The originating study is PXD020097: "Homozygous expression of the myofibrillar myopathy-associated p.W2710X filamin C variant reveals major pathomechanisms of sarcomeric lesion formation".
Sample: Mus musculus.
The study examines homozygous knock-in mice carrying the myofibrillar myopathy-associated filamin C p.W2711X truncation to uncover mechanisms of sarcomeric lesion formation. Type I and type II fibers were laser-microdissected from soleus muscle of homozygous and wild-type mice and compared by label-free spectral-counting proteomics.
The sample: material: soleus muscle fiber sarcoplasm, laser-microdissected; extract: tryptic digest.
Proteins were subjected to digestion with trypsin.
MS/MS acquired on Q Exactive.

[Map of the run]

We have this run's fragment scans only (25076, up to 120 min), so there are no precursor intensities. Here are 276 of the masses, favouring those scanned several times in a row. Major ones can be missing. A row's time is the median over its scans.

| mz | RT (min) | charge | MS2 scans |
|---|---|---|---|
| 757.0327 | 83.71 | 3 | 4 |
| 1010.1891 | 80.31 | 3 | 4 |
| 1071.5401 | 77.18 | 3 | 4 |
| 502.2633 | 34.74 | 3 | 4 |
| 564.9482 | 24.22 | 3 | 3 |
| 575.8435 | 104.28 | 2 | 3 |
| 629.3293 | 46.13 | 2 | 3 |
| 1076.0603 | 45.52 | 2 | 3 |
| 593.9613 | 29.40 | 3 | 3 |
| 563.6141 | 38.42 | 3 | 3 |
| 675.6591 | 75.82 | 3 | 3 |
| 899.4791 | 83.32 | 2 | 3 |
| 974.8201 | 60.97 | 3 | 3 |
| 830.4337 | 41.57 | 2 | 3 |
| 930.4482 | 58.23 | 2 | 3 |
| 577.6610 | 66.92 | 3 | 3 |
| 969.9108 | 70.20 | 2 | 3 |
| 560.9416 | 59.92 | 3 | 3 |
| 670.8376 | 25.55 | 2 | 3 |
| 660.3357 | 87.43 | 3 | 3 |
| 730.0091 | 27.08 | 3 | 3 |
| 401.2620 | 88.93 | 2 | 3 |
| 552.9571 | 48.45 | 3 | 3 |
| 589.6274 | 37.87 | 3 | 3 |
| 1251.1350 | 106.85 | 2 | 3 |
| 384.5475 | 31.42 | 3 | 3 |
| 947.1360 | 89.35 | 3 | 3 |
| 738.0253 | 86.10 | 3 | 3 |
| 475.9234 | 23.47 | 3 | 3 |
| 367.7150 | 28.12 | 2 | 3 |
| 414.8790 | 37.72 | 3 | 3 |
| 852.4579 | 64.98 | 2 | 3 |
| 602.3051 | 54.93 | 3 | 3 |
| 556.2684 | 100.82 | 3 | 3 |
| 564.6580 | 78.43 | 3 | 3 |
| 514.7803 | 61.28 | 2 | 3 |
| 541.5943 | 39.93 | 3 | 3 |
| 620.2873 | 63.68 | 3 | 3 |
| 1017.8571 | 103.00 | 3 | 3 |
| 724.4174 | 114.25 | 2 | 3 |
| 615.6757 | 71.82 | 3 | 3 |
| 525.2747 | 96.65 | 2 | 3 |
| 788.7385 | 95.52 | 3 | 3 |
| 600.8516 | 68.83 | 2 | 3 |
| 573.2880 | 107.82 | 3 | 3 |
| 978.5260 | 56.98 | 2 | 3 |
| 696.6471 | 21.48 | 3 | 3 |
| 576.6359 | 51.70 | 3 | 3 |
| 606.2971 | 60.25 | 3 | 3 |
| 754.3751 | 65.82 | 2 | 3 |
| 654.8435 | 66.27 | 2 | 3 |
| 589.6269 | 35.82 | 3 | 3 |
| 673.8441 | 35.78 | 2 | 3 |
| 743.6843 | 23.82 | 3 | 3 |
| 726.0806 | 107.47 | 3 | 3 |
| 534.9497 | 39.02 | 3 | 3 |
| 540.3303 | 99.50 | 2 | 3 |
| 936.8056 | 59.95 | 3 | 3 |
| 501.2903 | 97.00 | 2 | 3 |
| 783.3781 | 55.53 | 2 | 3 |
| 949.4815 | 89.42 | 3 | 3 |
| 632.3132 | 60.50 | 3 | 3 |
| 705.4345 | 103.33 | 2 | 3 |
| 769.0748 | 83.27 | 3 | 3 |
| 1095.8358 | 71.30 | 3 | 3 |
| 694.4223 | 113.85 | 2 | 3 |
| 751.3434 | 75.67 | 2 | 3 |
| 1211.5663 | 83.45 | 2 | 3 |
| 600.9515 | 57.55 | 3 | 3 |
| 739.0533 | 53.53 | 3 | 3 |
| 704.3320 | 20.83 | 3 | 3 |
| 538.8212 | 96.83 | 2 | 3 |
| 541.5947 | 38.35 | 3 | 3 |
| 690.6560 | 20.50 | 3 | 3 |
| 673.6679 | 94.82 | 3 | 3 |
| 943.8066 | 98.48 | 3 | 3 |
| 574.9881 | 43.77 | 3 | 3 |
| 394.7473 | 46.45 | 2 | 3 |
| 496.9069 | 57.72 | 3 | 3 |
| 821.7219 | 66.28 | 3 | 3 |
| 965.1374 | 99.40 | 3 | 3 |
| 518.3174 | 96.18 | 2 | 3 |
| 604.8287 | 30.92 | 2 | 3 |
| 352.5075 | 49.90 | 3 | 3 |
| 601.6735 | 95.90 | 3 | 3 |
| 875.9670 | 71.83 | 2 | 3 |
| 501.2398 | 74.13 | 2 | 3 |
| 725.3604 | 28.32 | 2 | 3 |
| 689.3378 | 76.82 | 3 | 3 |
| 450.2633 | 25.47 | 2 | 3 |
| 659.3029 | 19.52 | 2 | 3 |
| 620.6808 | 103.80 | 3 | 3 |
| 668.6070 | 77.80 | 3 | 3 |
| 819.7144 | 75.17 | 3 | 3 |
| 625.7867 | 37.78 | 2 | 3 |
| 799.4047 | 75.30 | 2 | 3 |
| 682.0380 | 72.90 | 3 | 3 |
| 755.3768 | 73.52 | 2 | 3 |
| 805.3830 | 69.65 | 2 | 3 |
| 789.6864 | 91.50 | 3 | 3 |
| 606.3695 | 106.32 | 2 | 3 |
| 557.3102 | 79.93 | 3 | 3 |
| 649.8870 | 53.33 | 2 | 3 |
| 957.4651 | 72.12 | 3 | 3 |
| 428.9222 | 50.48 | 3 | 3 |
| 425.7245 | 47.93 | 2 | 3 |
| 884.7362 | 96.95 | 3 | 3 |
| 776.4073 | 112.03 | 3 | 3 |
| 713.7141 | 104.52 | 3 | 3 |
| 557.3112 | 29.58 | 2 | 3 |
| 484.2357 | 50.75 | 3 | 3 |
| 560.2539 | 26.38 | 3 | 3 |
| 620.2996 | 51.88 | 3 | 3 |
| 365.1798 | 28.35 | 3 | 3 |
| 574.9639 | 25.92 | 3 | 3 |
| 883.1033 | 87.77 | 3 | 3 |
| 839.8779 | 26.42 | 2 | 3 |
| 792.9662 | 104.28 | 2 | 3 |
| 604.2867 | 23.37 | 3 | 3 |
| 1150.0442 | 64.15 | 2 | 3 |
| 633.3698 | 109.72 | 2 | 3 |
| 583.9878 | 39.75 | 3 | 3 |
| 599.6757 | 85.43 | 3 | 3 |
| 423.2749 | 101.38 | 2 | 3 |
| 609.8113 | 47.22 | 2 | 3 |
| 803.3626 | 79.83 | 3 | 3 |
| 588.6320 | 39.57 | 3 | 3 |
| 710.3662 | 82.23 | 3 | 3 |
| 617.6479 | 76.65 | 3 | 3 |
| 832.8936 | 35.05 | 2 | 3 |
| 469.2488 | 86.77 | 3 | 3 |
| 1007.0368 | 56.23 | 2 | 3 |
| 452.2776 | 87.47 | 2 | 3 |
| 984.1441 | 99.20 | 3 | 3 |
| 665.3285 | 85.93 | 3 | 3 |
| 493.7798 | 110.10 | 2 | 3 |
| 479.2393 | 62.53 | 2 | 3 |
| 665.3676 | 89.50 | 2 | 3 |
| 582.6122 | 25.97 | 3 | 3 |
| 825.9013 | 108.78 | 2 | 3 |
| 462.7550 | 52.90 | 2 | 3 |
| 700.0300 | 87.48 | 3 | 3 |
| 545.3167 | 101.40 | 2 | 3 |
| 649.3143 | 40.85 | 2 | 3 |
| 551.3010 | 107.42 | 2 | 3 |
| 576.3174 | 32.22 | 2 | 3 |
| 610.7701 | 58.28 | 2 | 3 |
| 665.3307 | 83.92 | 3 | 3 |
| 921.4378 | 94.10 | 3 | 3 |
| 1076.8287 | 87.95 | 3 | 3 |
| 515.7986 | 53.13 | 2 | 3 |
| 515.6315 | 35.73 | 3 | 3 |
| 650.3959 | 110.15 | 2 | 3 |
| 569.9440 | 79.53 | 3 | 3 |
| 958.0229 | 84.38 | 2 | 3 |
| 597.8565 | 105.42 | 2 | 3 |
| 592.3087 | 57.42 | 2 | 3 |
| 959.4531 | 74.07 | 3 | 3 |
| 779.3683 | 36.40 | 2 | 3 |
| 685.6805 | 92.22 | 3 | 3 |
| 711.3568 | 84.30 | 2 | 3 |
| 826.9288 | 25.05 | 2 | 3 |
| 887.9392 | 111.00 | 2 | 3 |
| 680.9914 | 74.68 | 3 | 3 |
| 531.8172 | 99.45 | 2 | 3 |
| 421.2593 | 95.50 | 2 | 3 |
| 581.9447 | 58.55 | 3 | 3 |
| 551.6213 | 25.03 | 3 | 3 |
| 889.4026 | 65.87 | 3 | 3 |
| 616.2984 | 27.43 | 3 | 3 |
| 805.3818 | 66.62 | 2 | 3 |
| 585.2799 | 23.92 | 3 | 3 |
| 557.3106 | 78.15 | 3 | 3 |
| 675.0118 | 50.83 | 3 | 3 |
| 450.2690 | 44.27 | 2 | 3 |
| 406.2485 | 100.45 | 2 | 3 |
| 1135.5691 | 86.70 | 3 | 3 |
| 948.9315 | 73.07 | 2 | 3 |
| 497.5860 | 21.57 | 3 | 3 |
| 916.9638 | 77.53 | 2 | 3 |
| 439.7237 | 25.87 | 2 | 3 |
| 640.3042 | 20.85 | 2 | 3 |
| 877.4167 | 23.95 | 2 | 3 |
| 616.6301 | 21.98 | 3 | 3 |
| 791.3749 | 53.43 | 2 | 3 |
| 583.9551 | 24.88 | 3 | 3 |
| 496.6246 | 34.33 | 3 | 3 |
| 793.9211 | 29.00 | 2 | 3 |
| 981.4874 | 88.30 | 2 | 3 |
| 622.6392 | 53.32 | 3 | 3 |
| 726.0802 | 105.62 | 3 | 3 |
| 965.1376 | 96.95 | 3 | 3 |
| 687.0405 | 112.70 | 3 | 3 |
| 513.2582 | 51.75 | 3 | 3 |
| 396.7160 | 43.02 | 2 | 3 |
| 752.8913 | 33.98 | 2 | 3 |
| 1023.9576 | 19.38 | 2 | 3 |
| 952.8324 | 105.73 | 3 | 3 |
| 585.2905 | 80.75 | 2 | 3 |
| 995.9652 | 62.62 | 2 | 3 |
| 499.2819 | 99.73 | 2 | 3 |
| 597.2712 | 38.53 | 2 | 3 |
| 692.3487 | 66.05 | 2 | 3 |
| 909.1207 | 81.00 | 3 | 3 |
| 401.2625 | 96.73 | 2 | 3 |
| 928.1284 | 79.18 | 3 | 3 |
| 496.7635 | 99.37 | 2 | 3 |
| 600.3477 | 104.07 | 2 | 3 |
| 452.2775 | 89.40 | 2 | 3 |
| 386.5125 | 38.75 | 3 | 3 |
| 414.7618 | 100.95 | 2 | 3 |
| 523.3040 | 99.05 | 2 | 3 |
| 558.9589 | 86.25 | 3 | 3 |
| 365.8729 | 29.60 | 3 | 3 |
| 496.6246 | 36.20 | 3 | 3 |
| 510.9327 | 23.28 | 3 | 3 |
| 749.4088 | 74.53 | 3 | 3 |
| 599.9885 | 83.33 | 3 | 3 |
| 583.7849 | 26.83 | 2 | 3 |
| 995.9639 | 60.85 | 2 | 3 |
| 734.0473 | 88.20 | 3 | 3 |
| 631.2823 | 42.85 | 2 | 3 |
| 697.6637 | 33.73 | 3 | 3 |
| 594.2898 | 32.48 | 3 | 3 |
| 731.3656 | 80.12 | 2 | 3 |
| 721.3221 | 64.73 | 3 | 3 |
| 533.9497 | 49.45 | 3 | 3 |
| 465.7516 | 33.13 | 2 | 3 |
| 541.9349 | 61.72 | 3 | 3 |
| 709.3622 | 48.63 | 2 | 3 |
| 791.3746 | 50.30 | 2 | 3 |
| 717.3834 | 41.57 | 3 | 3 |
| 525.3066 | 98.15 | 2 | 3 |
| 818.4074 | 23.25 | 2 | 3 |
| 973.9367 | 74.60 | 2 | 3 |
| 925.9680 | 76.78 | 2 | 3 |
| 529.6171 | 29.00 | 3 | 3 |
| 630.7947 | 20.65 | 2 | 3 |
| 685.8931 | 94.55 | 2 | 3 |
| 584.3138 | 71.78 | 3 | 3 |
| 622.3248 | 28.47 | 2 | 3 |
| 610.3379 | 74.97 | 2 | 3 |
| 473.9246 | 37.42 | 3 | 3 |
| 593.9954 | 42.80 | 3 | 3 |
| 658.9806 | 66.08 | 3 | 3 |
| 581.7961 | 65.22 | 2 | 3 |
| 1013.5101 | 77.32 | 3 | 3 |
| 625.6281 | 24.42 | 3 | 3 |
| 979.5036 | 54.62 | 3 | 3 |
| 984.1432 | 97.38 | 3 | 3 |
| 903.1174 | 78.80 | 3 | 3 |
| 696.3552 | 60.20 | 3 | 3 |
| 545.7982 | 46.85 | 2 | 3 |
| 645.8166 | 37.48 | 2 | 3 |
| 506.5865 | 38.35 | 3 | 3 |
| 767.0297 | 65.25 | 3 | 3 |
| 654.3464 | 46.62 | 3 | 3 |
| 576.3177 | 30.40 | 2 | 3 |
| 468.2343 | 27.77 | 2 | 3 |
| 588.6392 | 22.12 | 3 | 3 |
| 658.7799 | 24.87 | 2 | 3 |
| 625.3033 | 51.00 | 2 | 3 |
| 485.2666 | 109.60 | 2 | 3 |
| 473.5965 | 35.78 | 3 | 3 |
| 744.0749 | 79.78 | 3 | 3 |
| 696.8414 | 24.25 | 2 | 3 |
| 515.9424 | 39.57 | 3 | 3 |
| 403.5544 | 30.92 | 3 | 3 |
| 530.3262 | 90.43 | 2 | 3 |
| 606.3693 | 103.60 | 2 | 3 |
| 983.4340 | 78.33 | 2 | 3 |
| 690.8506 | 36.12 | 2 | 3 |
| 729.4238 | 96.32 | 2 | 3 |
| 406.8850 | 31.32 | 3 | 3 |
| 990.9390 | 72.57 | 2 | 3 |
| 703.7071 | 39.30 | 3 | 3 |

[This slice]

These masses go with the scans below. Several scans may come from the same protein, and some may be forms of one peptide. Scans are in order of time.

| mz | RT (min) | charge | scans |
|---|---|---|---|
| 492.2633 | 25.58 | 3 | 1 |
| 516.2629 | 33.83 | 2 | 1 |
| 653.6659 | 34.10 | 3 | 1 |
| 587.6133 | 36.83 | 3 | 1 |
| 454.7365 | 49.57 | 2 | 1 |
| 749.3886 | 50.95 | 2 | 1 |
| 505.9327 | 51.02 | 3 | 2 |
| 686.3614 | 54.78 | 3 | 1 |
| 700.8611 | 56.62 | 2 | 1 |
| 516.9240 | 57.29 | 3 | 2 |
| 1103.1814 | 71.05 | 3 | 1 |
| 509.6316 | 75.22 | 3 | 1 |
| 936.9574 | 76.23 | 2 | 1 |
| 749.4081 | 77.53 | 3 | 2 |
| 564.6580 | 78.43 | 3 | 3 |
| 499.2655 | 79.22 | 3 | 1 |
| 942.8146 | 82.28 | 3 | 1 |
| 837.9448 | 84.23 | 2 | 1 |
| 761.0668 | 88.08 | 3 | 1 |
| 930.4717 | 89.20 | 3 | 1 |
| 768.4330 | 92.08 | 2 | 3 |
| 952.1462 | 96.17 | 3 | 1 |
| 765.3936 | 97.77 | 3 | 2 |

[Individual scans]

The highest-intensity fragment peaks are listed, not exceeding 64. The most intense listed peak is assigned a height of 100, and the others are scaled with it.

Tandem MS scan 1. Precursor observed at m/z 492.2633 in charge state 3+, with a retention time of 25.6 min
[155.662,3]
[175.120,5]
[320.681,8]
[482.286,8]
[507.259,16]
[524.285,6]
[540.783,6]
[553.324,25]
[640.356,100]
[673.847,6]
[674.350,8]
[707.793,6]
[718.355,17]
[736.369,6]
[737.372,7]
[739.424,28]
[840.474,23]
First choice: KGSSFQTVSALH(cam)R (75%)
Source protein: Myosin-7 (Myh7, Q91Z83) (or a close relative), if the peptide is right
Peak identities:
  175.120 y1
  320.681 y5(2+)
  482.286 y3
  507.259 b5
  553.324 y4
  640.356 y5
  673.847 y12(2+)
  674.350 y12(2+) isotope
  718.355 b7-H2O
  736.369 b7
  739.424 y6
  840.474 y7

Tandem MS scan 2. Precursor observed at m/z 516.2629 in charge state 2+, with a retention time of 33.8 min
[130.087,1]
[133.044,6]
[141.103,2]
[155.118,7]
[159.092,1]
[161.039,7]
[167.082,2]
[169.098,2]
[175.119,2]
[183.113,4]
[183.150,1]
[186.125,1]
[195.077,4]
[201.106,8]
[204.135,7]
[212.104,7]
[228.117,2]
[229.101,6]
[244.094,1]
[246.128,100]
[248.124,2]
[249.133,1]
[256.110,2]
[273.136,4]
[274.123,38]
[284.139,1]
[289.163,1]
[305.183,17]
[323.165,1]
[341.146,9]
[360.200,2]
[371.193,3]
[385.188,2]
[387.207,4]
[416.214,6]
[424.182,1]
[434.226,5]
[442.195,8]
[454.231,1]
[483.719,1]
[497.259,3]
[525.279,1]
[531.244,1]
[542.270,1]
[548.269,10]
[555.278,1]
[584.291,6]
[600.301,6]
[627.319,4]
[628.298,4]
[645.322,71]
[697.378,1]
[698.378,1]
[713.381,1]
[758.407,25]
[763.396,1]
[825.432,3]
First choice: unidentified

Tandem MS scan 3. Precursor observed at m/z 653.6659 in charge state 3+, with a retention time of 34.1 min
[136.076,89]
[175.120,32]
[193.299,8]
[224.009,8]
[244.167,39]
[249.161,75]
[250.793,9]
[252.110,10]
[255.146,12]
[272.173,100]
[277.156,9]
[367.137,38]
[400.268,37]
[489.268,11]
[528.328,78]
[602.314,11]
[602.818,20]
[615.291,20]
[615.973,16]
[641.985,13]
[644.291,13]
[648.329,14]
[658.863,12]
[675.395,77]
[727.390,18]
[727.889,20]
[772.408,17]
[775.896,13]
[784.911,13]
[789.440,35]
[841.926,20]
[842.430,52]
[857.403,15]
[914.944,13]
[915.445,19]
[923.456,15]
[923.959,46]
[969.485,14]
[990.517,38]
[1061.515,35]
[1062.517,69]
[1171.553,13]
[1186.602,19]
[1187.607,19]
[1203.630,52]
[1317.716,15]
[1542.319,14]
First choice: LYDNHLGK(fo)SNNFQKPR (90%)
Source protein: Myosin-7 (Myh7, Q91Z83) (or a close relative)
Peak identities:
  136.076 imm(Y)
  175.120 y1
  249.161 a2
  252.110 NH internal
  255.146 y2-NH3
  272.173 y2
  277.156 b2
  367.137 DNH internal
  400.268 y3
  528.328 y4
  602.314 y10(2+)
  615.973 y15(3+)
  658.863 y11(2+)
  675.395 y5
  727.390 y12(2+)
  727.889 y12(2+) isotope
  772.408 y6-NH3
  775.896 y13-NH3(2+)
  789.440 y6
  841.926 y14(2+)
  914.944 y15-NH3(2+)
  915.445 y15-NH3(2+) isotope
  923.456 y15(2+)
  969.485 b8
  990.517 y8
  1186.602 y10-NH3
  1187.607 y10-NH3 isotope
  1203.630 y10

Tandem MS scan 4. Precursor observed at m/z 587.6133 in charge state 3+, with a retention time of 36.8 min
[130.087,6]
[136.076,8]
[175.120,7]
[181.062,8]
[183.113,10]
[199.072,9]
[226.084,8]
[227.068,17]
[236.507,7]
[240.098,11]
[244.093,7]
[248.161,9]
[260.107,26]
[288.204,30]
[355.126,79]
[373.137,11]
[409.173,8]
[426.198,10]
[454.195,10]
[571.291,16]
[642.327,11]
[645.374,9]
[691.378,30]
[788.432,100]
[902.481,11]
First choice: EDQVMQQNPPK(cam)FDK (25%) / EDQVMQQNPPKFD(cam)K (15%)
Source protein: Myosin-7 (Myh7, Q91Z83) (or a close relative), if the peptide is right
Peak identities (top candidate):
  130.087 y1-NH3
  227.068 b2-H2O
  244.093 DQ internal
  260.107 MQ internal
  355.126 b3-H2O
  373.137 b3
  454.195 b4-H2O
  571.291 y9-NH3(2+)
  642.327 PPK(cam)FD internal
  691.378 y5
  788.432 y6
  902.481 y7

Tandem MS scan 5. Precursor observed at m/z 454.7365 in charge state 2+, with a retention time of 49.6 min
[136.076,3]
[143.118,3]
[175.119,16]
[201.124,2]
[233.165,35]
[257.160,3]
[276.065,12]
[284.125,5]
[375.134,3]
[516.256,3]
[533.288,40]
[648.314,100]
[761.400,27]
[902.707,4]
First choice: FLDC(cam)VVR (99%)
Source protein: Kelch-like protein 40 (Klhl40, Q9D783)
Peak identities:
  175.119 y1
  233.165 a2
  257.160 y2-NH3
  276.065 DC(cam) internal
  375.134 DC(cam)V internal
  516.256 y4-NH3
  533.288 y4
  648.314 y5
  761.400 y6

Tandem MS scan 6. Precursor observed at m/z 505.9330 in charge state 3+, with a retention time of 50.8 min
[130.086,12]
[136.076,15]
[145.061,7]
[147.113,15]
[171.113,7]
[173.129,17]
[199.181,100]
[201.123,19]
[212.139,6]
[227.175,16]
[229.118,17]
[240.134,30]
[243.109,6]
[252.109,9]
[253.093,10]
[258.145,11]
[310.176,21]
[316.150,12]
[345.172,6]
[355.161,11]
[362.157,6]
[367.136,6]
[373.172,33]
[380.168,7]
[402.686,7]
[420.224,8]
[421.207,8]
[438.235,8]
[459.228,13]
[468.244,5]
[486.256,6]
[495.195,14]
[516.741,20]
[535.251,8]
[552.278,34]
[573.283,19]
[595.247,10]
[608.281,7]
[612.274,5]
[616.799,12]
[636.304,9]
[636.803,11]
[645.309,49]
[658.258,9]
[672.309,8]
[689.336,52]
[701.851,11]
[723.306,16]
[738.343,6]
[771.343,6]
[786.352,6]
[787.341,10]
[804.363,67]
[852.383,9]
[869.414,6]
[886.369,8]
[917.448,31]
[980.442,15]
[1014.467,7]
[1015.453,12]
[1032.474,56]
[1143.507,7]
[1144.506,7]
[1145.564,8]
First choice: LLGSLDIDHNQYK (99%)
Source protein: Myosin-7 (Myh7, Q91Z83) (or a close relative)
Peak identities:
  130.086 y1-NH3
  136.076 imm(Y)
  145.061 GS internal
  147.113 y1
  171.113 LG internal
  173.129 SL-CO internal
  199.181 a2
  201.123 SL internal
  227.175 b2
  229.118 LD internal
  240.134 LGS-H2O internal
  243.109 NQ internal
  252.109 HN internal
  253.093 DH internal
  258.145 LGS internal
  310.176 y2
  316.150 SLD internal
  345.172 y5(2+)
  367.136 DHN internal
  373.172 GSLD internal
  380.168 HNQ internal
  402.686 y6(2+)
  420.224 y3-H2O
  421.207 y3-NH3
  438.235 y3
  459.228 y7(2+)
  495.195 DHNQ internal
  516.741 y8(2+)
  535.251 y4-NH3
  552.278 y4
  573.283 y9(2+)
  608.281 y10-NH3(2+)
  616.799 y10(2+)
  636.304 y11-H2O(2+)
  636.803 y11-H2O(2+) isotope
  645.309 y11(2+)
  672.309 y5-NH3
  689.336 y5
  701.851 y12(2+)
  786.352 y6-H2O
  787.341 y6-NH3
  804.363 y6
  917.448 y7
  1014.467 y8-H2O
  1015.453 y8-NH3
  1032.474 y8
  1145.564 y9

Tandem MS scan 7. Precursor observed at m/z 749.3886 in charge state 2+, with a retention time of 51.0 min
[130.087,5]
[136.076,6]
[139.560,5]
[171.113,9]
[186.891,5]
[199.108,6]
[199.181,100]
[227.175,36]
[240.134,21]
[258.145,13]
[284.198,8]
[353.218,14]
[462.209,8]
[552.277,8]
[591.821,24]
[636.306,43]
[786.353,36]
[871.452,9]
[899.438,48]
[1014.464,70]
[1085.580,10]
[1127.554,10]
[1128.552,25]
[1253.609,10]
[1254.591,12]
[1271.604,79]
Against scan 6, this peptide measures about 18.01 Da lighter. Shared peaks include that scan's b2 and y4. Shifted by that mass, divided by the ion's charge: scan 6's y6 to 786.353, y7 to 899.438, y8 to 1014.464, y9 to 1127.554, y11(2+) to 636.306.
First choice: LLGSLDID(-h2o)HNQYK (85%)
Source protein: Myosin-7 (Myh7, Q91Z83) (or a close relative)
Peak identities:
  130.087 y1-NH3
  136.076 imm(Y)
  171.113 LG internal
  199.181 a2
  227.175 b2
  240.134 LGS-H2O internal
  258.145 LGS internal
  284.198 b3
  353.218 b4-H2O
  462.209 ID(-h2o)HN internal
  552.277 y4
  636.306 y11(2+)
  786.353 y6
  899.438 y7
  1014.464 y8
  1127.554 y9
  1271.604 y11

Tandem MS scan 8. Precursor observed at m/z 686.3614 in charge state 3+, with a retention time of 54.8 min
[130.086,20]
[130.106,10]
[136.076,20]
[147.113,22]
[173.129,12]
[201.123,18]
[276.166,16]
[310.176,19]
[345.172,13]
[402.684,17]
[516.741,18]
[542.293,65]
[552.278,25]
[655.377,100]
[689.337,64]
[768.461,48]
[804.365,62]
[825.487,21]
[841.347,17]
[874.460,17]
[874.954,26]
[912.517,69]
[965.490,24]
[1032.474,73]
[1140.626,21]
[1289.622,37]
Compared with scan 6, the neutral mass is about 541.29 Da heavier. The peaks in common include scan 6's y2, y4, y5, y5(2+), y6, y6(2+), y8 and y8(2+). Moved by the same mass: that scan's b2 to 768.461 (b7 here).
First choice: (fo)-KGAEKLLGSLDIDHNQYK (55%) / KGAEK(fo)LLGSLDIDHNQYK (35%)
Source protein: Myosin-7 (Myh7, Q91Z83) (or a close relative)
Peak identities (top candidate):
  130.086 y1-NH3
  136.076 imm(Y)
  147.113 y1
  173.129 SL-CO internal
  201.123 SL internal
  310.176 y2
  345.172 y5(2+)
  402.684 y6(2+)
  516.741 y8(2+)
  542.293 b5
  552.278 y4
  655.377 b6
  689.337 y5
  768.461 b7
  804.365 y6
  825.487 b8
  874.460 b16(2+)
  912.517 b9
  1032.474 y8
  1140.626 b11
  1289.622 y11

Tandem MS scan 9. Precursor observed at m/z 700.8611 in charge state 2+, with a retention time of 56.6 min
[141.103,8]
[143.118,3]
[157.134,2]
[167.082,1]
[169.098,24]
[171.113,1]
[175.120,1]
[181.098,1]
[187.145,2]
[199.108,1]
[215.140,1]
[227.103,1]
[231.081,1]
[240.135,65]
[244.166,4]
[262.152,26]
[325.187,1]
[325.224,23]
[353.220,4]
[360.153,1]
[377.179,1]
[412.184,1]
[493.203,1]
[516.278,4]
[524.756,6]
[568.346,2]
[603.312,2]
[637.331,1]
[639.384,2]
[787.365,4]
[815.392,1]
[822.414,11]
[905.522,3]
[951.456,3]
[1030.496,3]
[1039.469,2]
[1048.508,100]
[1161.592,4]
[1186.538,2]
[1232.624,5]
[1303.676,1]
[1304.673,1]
First choice: PAAIPEGQFIDSR (99%)
Source protein: Myosin-7 (Myh7, Q91Z83) (or a close relative)
Peak identities:
  141.103 a2
  169.098 b2
  175.120 y1
  199.108 PE-CO internal
  227.103 PE internal
  240.135 b3
  262.152 y2
  325.224 a4
  353.220 b4
  360.153 y3-NH3
  377.179 y3
  412.184 PEGQ internal
  524.756 y9(2+)
  637.331 y5
  822.414 y7
  951.456 y8
  1030.496 y9-H2O
  1048.508 y9
  1161.592 y10
  1232.624 y11
  1303.676 y12
  1304.673 y12 isotope

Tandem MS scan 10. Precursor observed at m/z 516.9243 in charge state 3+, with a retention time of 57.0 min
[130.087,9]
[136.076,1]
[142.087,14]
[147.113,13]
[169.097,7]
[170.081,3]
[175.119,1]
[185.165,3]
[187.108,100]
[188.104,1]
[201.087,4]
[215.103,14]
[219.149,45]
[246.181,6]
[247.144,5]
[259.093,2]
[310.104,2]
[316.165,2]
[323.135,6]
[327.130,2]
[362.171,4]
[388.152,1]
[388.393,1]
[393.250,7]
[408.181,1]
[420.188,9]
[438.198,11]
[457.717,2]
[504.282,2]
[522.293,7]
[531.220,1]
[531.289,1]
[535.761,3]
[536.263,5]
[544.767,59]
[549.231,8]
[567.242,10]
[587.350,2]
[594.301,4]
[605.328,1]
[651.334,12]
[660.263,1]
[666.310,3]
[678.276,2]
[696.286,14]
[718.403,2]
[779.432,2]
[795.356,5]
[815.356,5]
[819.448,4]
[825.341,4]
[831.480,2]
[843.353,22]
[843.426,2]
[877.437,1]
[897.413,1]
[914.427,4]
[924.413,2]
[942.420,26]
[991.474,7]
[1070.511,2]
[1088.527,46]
First choice: DVFVPD(-h2o)DKEEFVK (55%) / DVFVPDD(-h2o)KEEFVK (35%)
Source protein: Myosin-7 (Myh7, Q91Z83)
Peak identities (top candidate):
  130.087 y1-NH3
  147.113 y1
  187.108 a2
  215.103 b2
  219.149 VF-CO internal
  246.181 y2
  247.144 VF internal
  259.093 EE internal
  310.104 PD(-h2o)D internal
  362.171 b3
  393.250 y3
  438.198 PD(-h2o)DK internal
  504.282 y4-H2O
  522.293 y4
  535.761 y9-H2O(2+)
  544.767 y9(2+)
  567.242 PD(-h2o)DKE internal
  594.301 y10(2+)
  651.334 y5
  696.286 PD(-h2o)DKEE internal
  779.432 y6
  877.437 y7-NH3
  991.474 y8
  1070.511 y9-H2O
  1088.527 y9

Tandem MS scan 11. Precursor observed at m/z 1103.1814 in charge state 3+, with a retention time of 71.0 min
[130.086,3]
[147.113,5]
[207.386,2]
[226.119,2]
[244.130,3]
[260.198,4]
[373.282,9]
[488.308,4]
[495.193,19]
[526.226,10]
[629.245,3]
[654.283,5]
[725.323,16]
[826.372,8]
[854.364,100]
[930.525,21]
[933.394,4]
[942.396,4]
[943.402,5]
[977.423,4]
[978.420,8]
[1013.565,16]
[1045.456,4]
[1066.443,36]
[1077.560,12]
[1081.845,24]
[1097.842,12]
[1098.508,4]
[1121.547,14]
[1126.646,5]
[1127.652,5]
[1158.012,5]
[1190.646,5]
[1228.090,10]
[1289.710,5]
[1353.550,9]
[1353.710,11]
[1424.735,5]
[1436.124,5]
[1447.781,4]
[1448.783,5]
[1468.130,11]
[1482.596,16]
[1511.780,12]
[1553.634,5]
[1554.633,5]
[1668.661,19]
First choice: (pyro)-QREEQAEPDGTEEADKSAYLM(ox)GLNSADLLK (99%)
Source protein: Myosin-7 (Myh7, Q91Z83)
Peak identities:
  130.086 y1-NH3
  147.113 y1
  244.130 DK internal
  260.198 y2
  373.282 y3
  488.308 y4
  526.226 b4
  629.245 PDGTEE internal
  654.283 b5
  725.323 b6
  826.372 a7
  854.364 b7
  930.525 y9
  942.396 b17(2+)
  1013.565 y10-CH4SO
  1066.443 b9
  1077.560 y10
  1081.845 precursor-CH4SO(3+)
  1121.547 y21(2+)
  1126.646 y11-CH4SO
  1127.652 y11-CH4SO isotope
  1190.646 y11
  1289.710 y12-CH4SO
  1353.550 b12
  1353.710 y12
  1424.735 y13
  1447.781 y14-CH4SO
  1448.783 y14-CH4SO isotope
  1468.130 b27(2+)
  1482.596 b13
  1511.780 y14
  1553.634 b14
  1554.633 b14 isotope
  1668.661 b15

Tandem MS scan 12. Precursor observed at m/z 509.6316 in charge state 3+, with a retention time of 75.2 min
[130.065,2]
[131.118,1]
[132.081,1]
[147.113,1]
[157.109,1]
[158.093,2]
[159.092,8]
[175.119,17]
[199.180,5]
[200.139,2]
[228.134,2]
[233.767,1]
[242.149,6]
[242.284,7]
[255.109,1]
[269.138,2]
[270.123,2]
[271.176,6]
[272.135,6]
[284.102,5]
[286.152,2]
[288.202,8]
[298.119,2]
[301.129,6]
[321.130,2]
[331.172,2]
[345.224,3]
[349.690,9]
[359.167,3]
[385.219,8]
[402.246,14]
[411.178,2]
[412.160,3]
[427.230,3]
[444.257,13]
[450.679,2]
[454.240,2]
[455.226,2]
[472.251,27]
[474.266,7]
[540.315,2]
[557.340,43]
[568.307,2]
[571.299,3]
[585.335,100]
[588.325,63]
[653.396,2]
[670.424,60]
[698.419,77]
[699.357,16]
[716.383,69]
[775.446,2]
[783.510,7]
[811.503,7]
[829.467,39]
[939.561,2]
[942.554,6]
First choice: RDSLLIIQWNIR (99%)
Source protein: Myosin-7 (Myh7, Q91Z83)
Peak identities:
  157.109 y1-H2O
  158.093 y1-NH3
  159.092 imm(W)
  175.119 y1
  200.139 NI-CO internal
  228.134 NI internal
  242.149 IQ internal
  255.109 b2-NH3
  271.176 y2-NH3
  272.135 b2
  286.152 y4-NH3(2+)
  288.202 y2
  301.129 WN internal
  331.172 a3
  359.167 b3
  385.219 y3-NH3
  402.246 y3
  444.257 a4
  454.240 b4-H2O
  455.226 b4-NH3
  472.251 b4
  557.340 a5
  568.307 b5-NH3
  571.299 y4-NH3
  585.335 b5
  588.325 y4
  670.424 a6
  698.419 b6
  699.357 y5-NH3
  716.383 y5
  783.510 a7
  811.503 b7
  829.467 y6
  939.561 b8
  942.554 y7

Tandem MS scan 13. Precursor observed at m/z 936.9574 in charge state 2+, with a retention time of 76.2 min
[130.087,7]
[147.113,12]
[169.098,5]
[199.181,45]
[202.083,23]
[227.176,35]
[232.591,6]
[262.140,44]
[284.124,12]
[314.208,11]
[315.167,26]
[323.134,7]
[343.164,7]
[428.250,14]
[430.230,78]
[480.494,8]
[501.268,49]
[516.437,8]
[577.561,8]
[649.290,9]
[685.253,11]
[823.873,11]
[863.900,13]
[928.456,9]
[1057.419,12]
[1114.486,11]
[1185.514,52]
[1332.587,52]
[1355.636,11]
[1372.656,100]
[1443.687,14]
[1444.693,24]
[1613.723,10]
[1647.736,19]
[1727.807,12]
First choice: LLSNLFANYAGADAPADK with a sodium ion in place of a proton (+21.982 Da); the site is not settled (90%)
Source protein: Myosin-7 (Myh7, Q91Z83)
Peak identities:
  130.087 y1-NH3
  147.113 y1
  169.098 AP internal
  199.181 a2
  202.083 SN internal
  227.176 b2
  262.140 y2
  284.124 PAD internal
  314.208 b3
  315.167 y3-H2O
  428.250 b4
  430.230 y4
  501.268 y5
  823.873 y16(2+)
  1114.486 y11
  1185.514 y12
  1332.587 y13
  1355.636 b13-NH3
  1372.656 b13
  1443.687 b14

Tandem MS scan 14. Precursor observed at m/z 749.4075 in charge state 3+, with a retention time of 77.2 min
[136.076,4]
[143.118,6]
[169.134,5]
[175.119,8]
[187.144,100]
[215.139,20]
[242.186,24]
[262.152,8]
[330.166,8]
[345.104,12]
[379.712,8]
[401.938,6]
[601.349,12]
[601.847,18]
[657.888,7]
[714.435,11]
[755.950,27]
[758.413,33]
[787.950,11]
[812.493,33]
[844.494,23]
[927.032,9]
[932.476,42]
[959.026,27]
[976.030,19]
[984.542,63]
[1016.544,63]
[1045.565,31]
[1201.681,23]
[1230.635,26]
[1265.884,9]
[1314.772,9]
First choice: TLDNDIM(ox)LIKLSSP(ox)VTLNAR (30%)
Source protein: trypsin (Try10, Q792Z1), if the peptide is right
Peak identities:
  175.119 y1
  187.144 a2
  215.139 b2
  242.186 IK internal
  330.166 b3
  345.104 DND internal
  601.349 y11(2+)
  657.888 y12(2+)
  714.435 y13(2+)
  755.950 y14-CH4SO(2+)
  787.950 y14(2+)
  812.493 y15-CH4SO(2+)
  844.494 y15(2+)
  927.032 y17-CH4SO(2+)
  959.026 y17(2+)
  984.542 y18-CH4SO(2+)
  1016.544 y18(2+)
  1201.681 y11
  1314.772 y12

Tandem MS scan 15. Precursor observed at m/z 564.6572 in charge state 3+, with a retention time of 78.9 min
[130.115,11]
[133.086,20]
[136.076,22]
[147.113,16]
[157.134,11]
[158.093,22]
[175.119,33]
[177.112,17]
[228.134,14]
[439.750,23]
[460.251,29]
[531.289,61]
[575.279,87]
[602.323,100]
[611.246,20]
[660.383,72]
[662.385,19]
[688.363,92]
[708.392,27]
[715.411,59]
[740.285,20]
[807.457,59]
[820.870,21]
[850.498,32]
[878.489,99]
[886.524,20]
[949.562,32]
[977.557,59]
First choice: RVIQYFAVIAAIGDR (99%)
Source protein: Myosin-7 (Myh7, Q91Z83)
Peak identities:
  136.076 imm(Y)
  158.093 y1-NH3
  175.119 y1
  439.750 b7(2+)
  460.251 y4
  531.289 y5
  602.323 y6
  660.383 b5
  715.411 y7
  807.457 b6
  850.498 a7
  878.489 b7
  949.562 a8
  977.557 b8

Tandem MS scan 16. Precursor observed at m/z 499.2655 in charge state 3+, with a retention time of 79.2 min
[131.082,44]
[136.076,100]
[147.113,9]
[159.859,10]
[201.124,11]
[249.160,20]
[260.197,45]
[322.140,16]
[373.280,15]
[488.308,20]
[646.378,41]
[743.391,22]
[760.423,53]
Relative to scan 11, this peptide measures about 1811.75 Da lighter. The peaks in common include scan 11's y1, y2, y3 and y4.
First choice: SAYLMGLNSADLLK (99%)
Source protein: Myosin-7 (Myh7, Q91Z83) (or a close relative)
Peak identities:
  131.082 a2
  136.076 imm(Y)
  147.113 y1
  260.197 y2
  322.140 b3
  373.280 y3
  488.308 y4
  646.378 y6
  743.391 y7-NH3
  760.423 y7

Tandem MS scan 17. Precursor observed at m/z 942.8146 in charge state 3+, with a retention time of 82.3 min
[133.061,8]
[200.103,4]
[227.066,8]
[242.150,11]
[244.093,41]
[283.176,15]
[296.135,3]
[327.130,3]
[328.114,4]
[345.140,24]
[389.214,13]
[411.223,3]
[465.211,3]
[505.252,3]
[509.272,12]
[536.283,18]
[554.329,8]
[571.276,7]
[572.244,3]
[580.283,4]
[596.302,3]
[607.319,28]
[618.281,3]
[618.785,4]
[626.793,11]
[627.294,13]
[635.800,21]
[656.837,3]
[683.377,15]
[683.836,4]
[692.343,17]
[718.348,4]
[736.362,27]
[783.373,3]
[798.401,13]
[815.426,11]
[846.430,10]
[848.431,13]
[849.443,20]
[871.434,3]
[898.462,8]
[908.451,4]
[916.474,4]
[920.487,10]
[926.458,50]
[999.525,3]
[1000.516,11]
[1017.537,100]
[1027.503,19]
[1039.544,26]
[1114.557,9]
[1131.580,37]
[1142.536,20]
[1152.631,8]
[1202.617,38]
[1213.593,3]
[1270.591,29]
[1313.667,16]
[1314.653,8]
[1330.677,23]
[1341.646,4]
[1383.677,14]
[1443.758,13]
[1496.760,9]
First choice: DQTPGKGTLEDQIIQANPALEAFGNAK (99%)
Source protein: Myosin-7 (Myh7, Q91Z83)
Peak identities:
  200.103 QA internal
  227.066 b2-NH3
  242.150 QI internal
  244.093 b2
  283.176 PGK internal
  327.130 b3-H2O
  328.114 b3-NH3
  345.140 b3
  389.214 y4
  411.223 PALE internal
  505.252 b10-H2O(2+)
  509.272 y10(2+)
  536.283 y5
  554.329 PGKGTL internal
  607.319 y6
  626.793 b12-H2O(2+)
  627.294 b12-H2O(2+) isotope
  635.800 b12(2+)
  656.837 y13-H2O(2+)
  692.343 b13(2+)
  718.348 y7-H2O
  736.362 y7
  848.431 b16(2+)
  849.443 y8
  898.462 b9
  920.487 y9
  999.525 y10-H2O
  1000.516 y10-NH3
  1017.537 y10
  1027.503 b10
  1114.557 y11-NH3
  1131.580 y11
  1142.536 b11
  1202.617 y12
  1270.591 b12
  1330.677 y13
  1383.677 b13
  1443.758 y14
  1496.760 b14

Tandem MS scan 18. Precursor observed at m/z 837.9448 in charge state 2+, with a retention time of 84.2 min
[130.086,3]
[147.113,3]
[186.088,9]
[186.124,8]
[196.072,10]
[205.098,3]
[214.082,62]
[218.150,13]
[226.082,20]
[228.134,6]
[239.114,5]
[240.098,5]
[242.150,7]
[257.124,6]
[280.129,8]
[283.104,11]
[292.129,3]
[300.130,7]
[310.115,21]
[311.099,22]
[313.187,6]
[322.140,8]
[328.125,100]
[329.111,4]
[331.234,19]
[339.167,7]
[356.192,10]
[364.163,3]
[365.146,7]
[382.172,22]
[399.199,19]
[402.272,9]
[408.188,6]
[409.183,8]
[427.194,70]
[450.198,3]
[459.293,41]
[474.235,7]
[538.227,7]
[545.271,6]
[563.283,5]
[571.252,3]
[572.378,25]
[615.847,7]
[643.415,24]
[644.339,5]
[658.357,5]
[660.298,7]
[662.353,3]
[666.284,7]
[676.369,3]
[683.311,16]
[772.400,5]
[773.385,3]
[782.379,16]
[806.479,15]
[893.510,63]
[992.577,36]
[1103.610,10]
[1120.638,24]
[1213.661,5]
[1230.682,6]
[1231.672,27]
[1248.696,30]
First choice: (fo)-GQNVQQVSYAIGALAK (70%)
Source protein: Myosin-7 (Myh7, Q91Z83), if the peptide is right
Peak identities:
  130.086 y1-NH3
  147.113 y1
  186.088 a2
  196.072 b2-H2O
  214.082 b2
  218.150 y2
  228.134 VQ internal
  242.150 AIG internal
  257.124 QQ internal
  300.130 a3
  310.115 b3-H2O
  311.099 b3-NH3
  313.187 AIGA internal
  322.140 SYA internal
  328.125 b3
  331.234 y3
  356.192 VQQ internal
  399.199 a4
  402.272 y4
  409.183 b4-H2O
  427.194 b4
  459.293 y5
  538.227 b5-NH3
  572.378 y6
  615.847 y12-H2O(2+)
  643.415 y7
  666.284 b6-NH3
  683.311 b6
  782.379 b7
  806.479 y8
  893.510 y9
  992.577 y10
  1103.610 y11-NH3
  1120.638 y11
  1230.682 y12-H2O
  1231.672 y12-NH3
  1248.696 y12

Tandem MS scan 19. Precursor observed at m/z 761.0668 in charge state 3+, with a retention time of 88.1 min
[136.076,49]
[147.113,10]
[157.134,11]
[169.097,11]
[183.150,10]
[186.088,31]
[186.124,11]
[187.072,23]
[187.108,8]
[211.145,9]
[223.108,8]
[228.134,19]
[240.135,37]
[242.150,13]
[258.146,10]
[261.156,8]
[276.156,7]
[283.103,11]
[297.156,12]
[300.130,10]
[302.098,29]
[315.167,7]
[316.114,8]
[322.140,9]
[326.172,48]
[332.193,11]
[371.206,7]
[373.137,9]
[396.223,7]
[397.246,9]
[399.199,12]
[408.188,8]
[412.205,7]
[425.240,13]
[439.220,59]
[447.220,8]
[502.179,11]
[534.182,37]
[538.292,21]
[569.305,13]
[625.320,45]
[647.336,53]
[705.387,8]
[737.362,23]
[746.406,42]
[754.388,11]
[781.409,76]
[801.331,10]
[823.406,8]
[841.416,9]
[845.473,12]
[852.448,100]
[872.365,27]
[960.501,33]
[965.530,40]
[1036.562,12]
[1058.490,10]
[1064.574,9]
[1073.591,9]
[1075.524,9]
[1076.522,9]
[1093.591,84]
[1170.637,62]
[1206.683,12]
First choice: GQNVQQVSYAIGALAK(fo)SVYEK (90%)
Source protein: Myosin-7 (Myh7, Q91Z83)
Peak identities:
  136.076 imm(Y)
  147.113 y1
  169.097 VS-H2O internal
  186.088 b2
  187.108 VS internal
  228.134 VQ internal
  242.150 AIG internal
  258.146 y2-H2O
  276.156 y2
  283.103 b3-NH3
  297.156 QVS-H2O internal
  300.130 b3
  315.167 QVS internal
  322.140 SYA internal
  371.206 a4
  399.199 b4
  439.220 y3
  538.292 y4
  625.320 y5
  737.362 b7-NH3
  754.388 b7
  781.409 y6
  823.406 b8-H2O
  841.416 b8
  852.448 y7
  965.530 y8
  1036.562 y9
  1058.490 b10-NH3
  1075.524 b10
  1076.522 b10 isotope
  1093.591 y10
  1206.683 y11

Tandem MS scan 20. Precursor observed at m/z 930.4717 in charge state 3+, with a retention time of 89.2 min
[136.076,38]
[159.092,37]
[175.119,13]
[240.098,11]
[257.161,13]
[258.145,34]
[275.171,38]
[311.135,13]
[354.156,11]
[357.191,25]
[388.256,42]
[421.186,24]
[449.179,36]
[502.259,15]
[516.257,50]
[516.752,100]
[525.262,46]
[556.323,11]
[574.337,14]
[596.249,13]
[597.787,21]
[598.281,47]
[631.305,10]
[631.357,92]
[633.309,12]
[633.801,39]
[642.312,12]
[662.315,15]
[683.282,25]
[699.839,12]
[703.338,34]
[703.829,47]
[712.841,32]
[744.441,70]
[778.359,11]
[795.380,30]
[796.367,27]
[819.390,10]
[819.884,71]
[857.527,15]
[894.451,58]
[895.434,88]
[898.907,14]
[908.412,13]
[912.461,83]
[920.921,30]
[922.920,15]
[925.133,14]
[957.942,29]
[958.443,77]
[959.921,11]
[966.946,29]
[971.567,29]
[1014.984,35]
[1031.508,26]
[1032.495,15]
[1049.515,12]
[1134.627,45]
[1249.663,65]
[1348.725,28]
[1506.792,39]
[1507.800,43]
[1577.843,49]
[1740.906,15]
First choice: QEAHFSLVHYAGTVDYNILGWLQK (99%)
Source protein: Myosin-7 (Myh7, Q91Z83)
Peak identities:
  136.076 imm(Y)
  159.092 imm(W)
  240.098 b2-H2O
  257.161 y2-H2O
  258.145 y2-NH3
  275.171 y2
  311.135 b3-H2O
  357.191 LGW internal
  388.256 y3
  449.179 b4-NH3
  516.257 b9-H2O(2+)
  516.752 b9-NH3(2+)
  525.262 b9(2+)
  556.323 y4-H2O
  574.337 y4
  596.249 b5-NH3
  597.787 b10-H2O(2+)
  598.281 b10-NH3(2+)
  631.357 y5
  633.309 b11-H2O(2+)
  633.801 b11-NH3(2+)
  642.312 b11(2+)
  662.315 b12-NH3(2+)
  683.282 b6-NH3
  712.841 b13-NH3(2+)
  744.441 y6
  795.380 b7-H2O
  796.367 b7-NH3
  819.390 b15-H2O(2+)
  819.884 b15-NH3(2+)
  857.527 y7
  894.451 b8-H2O
  895.434 b8-NH3
  912.461 b8
  957.942 b17-H2O(2+)
  958.443 b17-NH3(2+)
  966.946 b17(2+)
  971.567 y8
  1014.984 b18-NH3(2+)
  1031.508 b9-H2O
  1032.495 b9-NH3
  1049.515 b9
  1134.627 y9
  1249.663 y10
  1348.725 y11
  1506.792 y13
  1507.800 y13 isotope
  1577.843 y14
  1740.906 y15

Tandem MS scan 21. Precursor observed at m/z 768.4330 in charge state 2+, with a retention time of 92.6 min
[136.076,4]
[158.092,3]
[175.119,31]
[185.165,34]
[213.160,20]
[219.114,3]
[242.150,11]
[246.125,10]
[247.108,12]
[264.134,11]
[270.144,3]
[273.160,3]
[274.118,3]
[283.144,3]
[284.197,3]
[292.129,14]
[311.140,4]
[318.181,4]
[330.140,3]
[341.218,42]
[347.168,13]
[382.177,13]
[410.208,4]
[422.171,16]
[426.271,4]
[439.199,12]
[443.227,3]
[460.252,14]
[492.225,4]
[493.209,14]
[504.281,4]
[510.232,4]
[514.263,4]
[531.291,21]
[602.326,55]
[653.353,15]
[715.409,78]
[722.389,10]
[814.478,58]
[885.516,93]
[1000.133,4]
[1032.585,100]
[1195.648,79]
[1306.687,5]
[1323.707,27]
Against scan 15, the neutral mass is about 156.10 Da lighter. Recurring here: that scan's y1, y4, y5, y6 and y7. Moved by the same mass: scan 15's b5 to 504.281 (b4 here), b7 to 722.389 (b6 here).
First choice: VIQYFAVIAAIGDR (99%)
Source protein: Myosin-7 (Myh7, Q91Z83)
Peak identities:
  136.076 imm(Y)
  158.092 y1-NH3
  175.119 y1
  185.165 a2
  213.160 b2
  219.114 FA internal
  242.150 IQ internal
  264.134 QY-CO internal
  283.144 YF-CO internal
  284.197 AVI internal
  292.129 QY internal
  311.140 YF internal
  318.181 FAV internal
  330.140 y3-NH3
  341.218 b3
  347.168 y3
  382.177 YFA internal
  439.199 QYF internal
  443.227 y4-NH3
  460.252 y4
  504.281 b4
  510.232 QYFA internal
  514.263 y5-NH3
  531.291 y5
  602.326 y6
  653.353 y12-H2O(2+)
  715.409 y7
  722.389 b6
  814.478 y8
  885.516 y9
  1032.585 y10
  1195.648 y11
  1306.687 y12-NH3
  1323.707 y12

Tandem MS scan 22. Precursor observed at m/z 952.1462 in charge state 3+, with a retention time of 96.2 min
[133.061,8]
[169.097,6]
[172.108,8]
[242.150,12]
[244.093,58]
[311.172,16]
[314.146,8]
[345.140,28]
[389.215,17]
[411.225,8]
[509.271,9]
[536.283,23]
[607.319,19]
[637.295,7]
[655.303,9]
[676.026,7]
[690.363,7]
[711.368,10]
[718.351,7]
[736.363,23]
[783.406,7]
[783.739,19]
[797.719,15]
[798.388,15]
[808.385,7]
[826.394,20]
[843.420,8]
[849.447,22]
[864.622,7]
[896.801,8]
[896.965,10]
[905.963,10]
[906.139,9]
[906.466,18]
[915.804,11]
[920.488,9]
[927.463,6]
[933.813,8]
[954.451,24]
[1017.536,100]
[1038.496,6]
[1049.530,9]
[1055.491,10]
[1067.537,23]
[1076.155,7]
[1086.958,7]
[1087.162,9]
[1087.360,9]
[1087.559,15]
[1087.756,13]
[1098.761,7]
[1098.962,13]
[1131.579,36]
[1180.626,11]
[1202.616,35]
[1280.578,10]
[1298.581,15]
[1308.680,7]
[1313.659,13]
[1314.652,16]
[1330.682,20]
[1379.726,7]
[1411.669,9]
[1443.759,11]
Relative to scan 17, the neutral mass is about 27.99 Da heavier. Shared peaks include scan 17's y8, y9, y10, y10(2+), y11, y12, y13 and y14. Moved by the same mass: that scan's b10 to 1055.491, b12 to 1298.581, b13 to 1411.669.
First choice: DQTPGK(fo)GTLEDQIIQANPALEAFGNAK (90%)
Source protein: Myosin-7 (Myh7, Q91Z83)
Peak identities:
  169.097 PA internal
  242.150 QI internal
  244.093 b2
  311.172 PGK(fo) internal
  314.146 QAN internal
  345.140 b3
  389.215 y4
  411.225 PALE internal
  509.271 y10(2+)
  536.283 y5
  607.319 y6
  637.295 b6-H2O
  655.303 b6
  718.351 y7-H2O
  736.363 y7
  849.447 y8
  920.488 y9
  1017.536 y10
  1055.491 b10
  1131.579 y11
  1202.616 y12
  1280.578 b12-H2O
  1298.581 b12
  1313.659 y13-NH3
  1314.652 y13-NH3 isotope
  1330.682 y13
  1411.669 b13
  1443.759 y14

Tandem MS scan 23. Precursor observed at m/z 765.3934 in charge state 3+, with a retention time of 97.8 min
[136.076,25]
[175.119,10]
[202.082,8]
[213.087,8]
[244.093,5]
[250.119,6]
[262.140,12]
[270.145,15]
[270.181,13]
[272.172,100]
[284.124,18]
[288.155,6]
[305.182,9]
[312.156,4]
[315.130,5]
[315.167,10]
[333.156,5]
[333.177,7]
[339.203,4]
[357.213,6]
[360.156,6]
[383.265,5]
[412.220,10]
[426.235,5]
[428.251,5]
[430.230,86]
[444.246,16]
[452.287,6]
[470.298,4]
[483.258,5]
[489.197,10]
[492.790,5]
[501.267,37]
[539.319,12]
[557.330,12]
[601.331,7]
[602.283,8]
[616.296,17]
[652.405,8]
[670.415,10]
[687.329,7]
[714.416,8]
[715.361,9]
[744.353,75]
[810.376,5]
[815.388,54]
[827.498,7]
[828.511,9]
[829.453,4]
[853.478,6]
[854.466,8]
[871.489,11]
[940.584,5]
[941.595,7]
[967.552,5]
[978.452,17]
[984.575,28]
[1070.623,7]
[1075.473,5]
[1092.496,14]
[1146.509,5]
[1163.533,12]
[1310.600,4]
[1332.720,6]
Relative to scan 13, the neutral mass is about 421.26 Da heavier. The peaks in common include scan 13's y2, y4 and y5.
First choice: SSLK(fo)LLSNLFANYAGADAPADK (90%)
Source protein: Myosin-7 (Myh7, Q91Z83)
Peak identities:
  136.076 imm(Y)
  202.082 SN internal
  244.093 GAD internal
  262.140 y2
  270.145 b3-H2O
  270.181 LK(fo) internal
  284.124 DAP internal
  288.155 b3
  315.130 AGAD internal
  315.167 y3-H2O
  333.156 FAN internal
  333.177 y3
  339.203 SLK(fo)-H2O internal
  357.213 SLK(fo) internal
  383.265 LK(fo)L internal
  412.220 y4-H2O
  426.235 b4-H2O
  428.251 LLSN internal
  430.230 y4
  444.246 b4
  470.298 SLK(fo)L internal
  483.258 y5-H2O
  492.790 b9(2+)
  501.267 y5
  539.319 b5-H2O
  557.330 b5
  616.296 y6
  652.405 b6-H2O
  670.415 b6
  687.329 y7
  744.353 y8
  815.388 y9
  853.478 b8-H2O
  854.466 b8-NH3
  871.489 b8
  967.552 b9-NH3
  978.452 y10
  984.575 b9
  1075.473 y11-NH3
  1092.496 y11
  1146.509 y12-NH3
  1163.533 y12
  1310.600 y13

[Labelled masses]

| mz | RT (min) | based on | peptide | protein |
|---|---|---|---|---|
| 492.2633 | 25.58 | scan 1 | KGSSFQTVSALH(cam)R (uncertain) | Myh7 (or a close relative), if the peptide is right |
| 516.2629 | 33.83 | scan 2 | unknown | - |
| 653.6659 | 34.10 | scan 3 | LYDNHLGK(fo)SNNFQKPR | Myh7 (or a close relative) |
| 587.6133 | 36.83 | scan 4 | EDQVMQQNPPK(cam)FDK (only a guess) | Myh7 (or a close relative), if the peptide is right |
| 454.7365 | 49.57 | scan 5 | FLDC(cam)VVR | Klhl40 |
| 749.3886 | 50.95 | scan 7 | LLGSLDID(-h2o)HNQYK | Myh7 (or a close relative) |
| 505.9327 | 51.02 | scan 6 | LLGSLDIDHNQYK | Myh7 (or a close relative) |
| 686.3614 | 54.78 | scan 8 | (fo)-KGAEKLLGSLDIDHNQYK (site uncertain) | Myh7 (or a close relative) |
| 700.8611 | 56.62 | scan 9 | PAAIPEGQFIDSR | Myh7 (or a close relative) |
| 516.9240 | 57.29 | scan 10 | DVFVPD(-h2o)DKEEFVK (site uncertain) | Myh7 |
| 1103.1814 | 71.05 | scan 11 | (pyro)-QREEQAEPDGTEEADKSAYLM(ox)GLNSADLLK | Myh7 |
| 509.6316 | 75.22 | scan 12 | RDSLLIIQWNIR | Myh7 |
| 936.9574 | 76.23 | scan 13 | LLSNLFANYAGADAPADK with a sodium ion in place of a proton (+21.982 Da) (unlocalised) | Myh7 |
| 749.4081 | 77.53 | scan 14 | TLDNDIM(ox)LIKLSSP(ox)VTLNAR (only a guess) | Try10, if the peptide is right |
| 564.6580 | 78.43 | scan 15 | RVIQYFAVIAAIGDR | Myh7 |
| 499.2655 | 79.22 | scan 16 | SAYLMGLNSADLLK | Myh7 (or a close relative) |
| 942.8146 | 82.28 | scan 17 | DQTPGKGTLEDQIIQANPALEAFGNAK | Myh7 |
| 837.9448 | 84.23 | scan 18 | (fo)-GQNVQQVSYAIGALAK (uncertain) | Myh7, if the peptide is right |
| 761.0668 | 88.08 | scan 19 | GQNVQQVSYAIGALAK(fo)SVYEK | Myh7 |
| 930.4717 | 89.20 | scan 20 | QEAHFSLVHYAGTVDYNILGWLQK | Myh7 |
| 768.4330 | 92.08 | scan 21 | VIQYFAVIAAIGDR | Myh7 |
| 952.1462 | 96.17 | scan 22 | DQTPGK(fo)GTLEDQIIQANPALEAFGNAK | Myh7 |
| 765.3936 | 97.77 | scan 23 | SSLK(fo)LLSNLFANYAGADAPADK | Myh7 |

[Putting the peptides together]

- Scans 3, 6, 7, 8, 9, 10, 11, 12, 13, 15, 16, 17, 19, 20, 21, 22 and 23: 15 peptides of Myosin-7 (Myh7, Q91Z83). These scans cover residues 36-48, 190-204, 208-234, 368-397, 414-434, 552-567, 573-596, 612-633, 727-757 and 808-819 of its 1935 residues. 5 of the peptides could also come from a close relative. Scans 1, 4 and 18 may belong here too.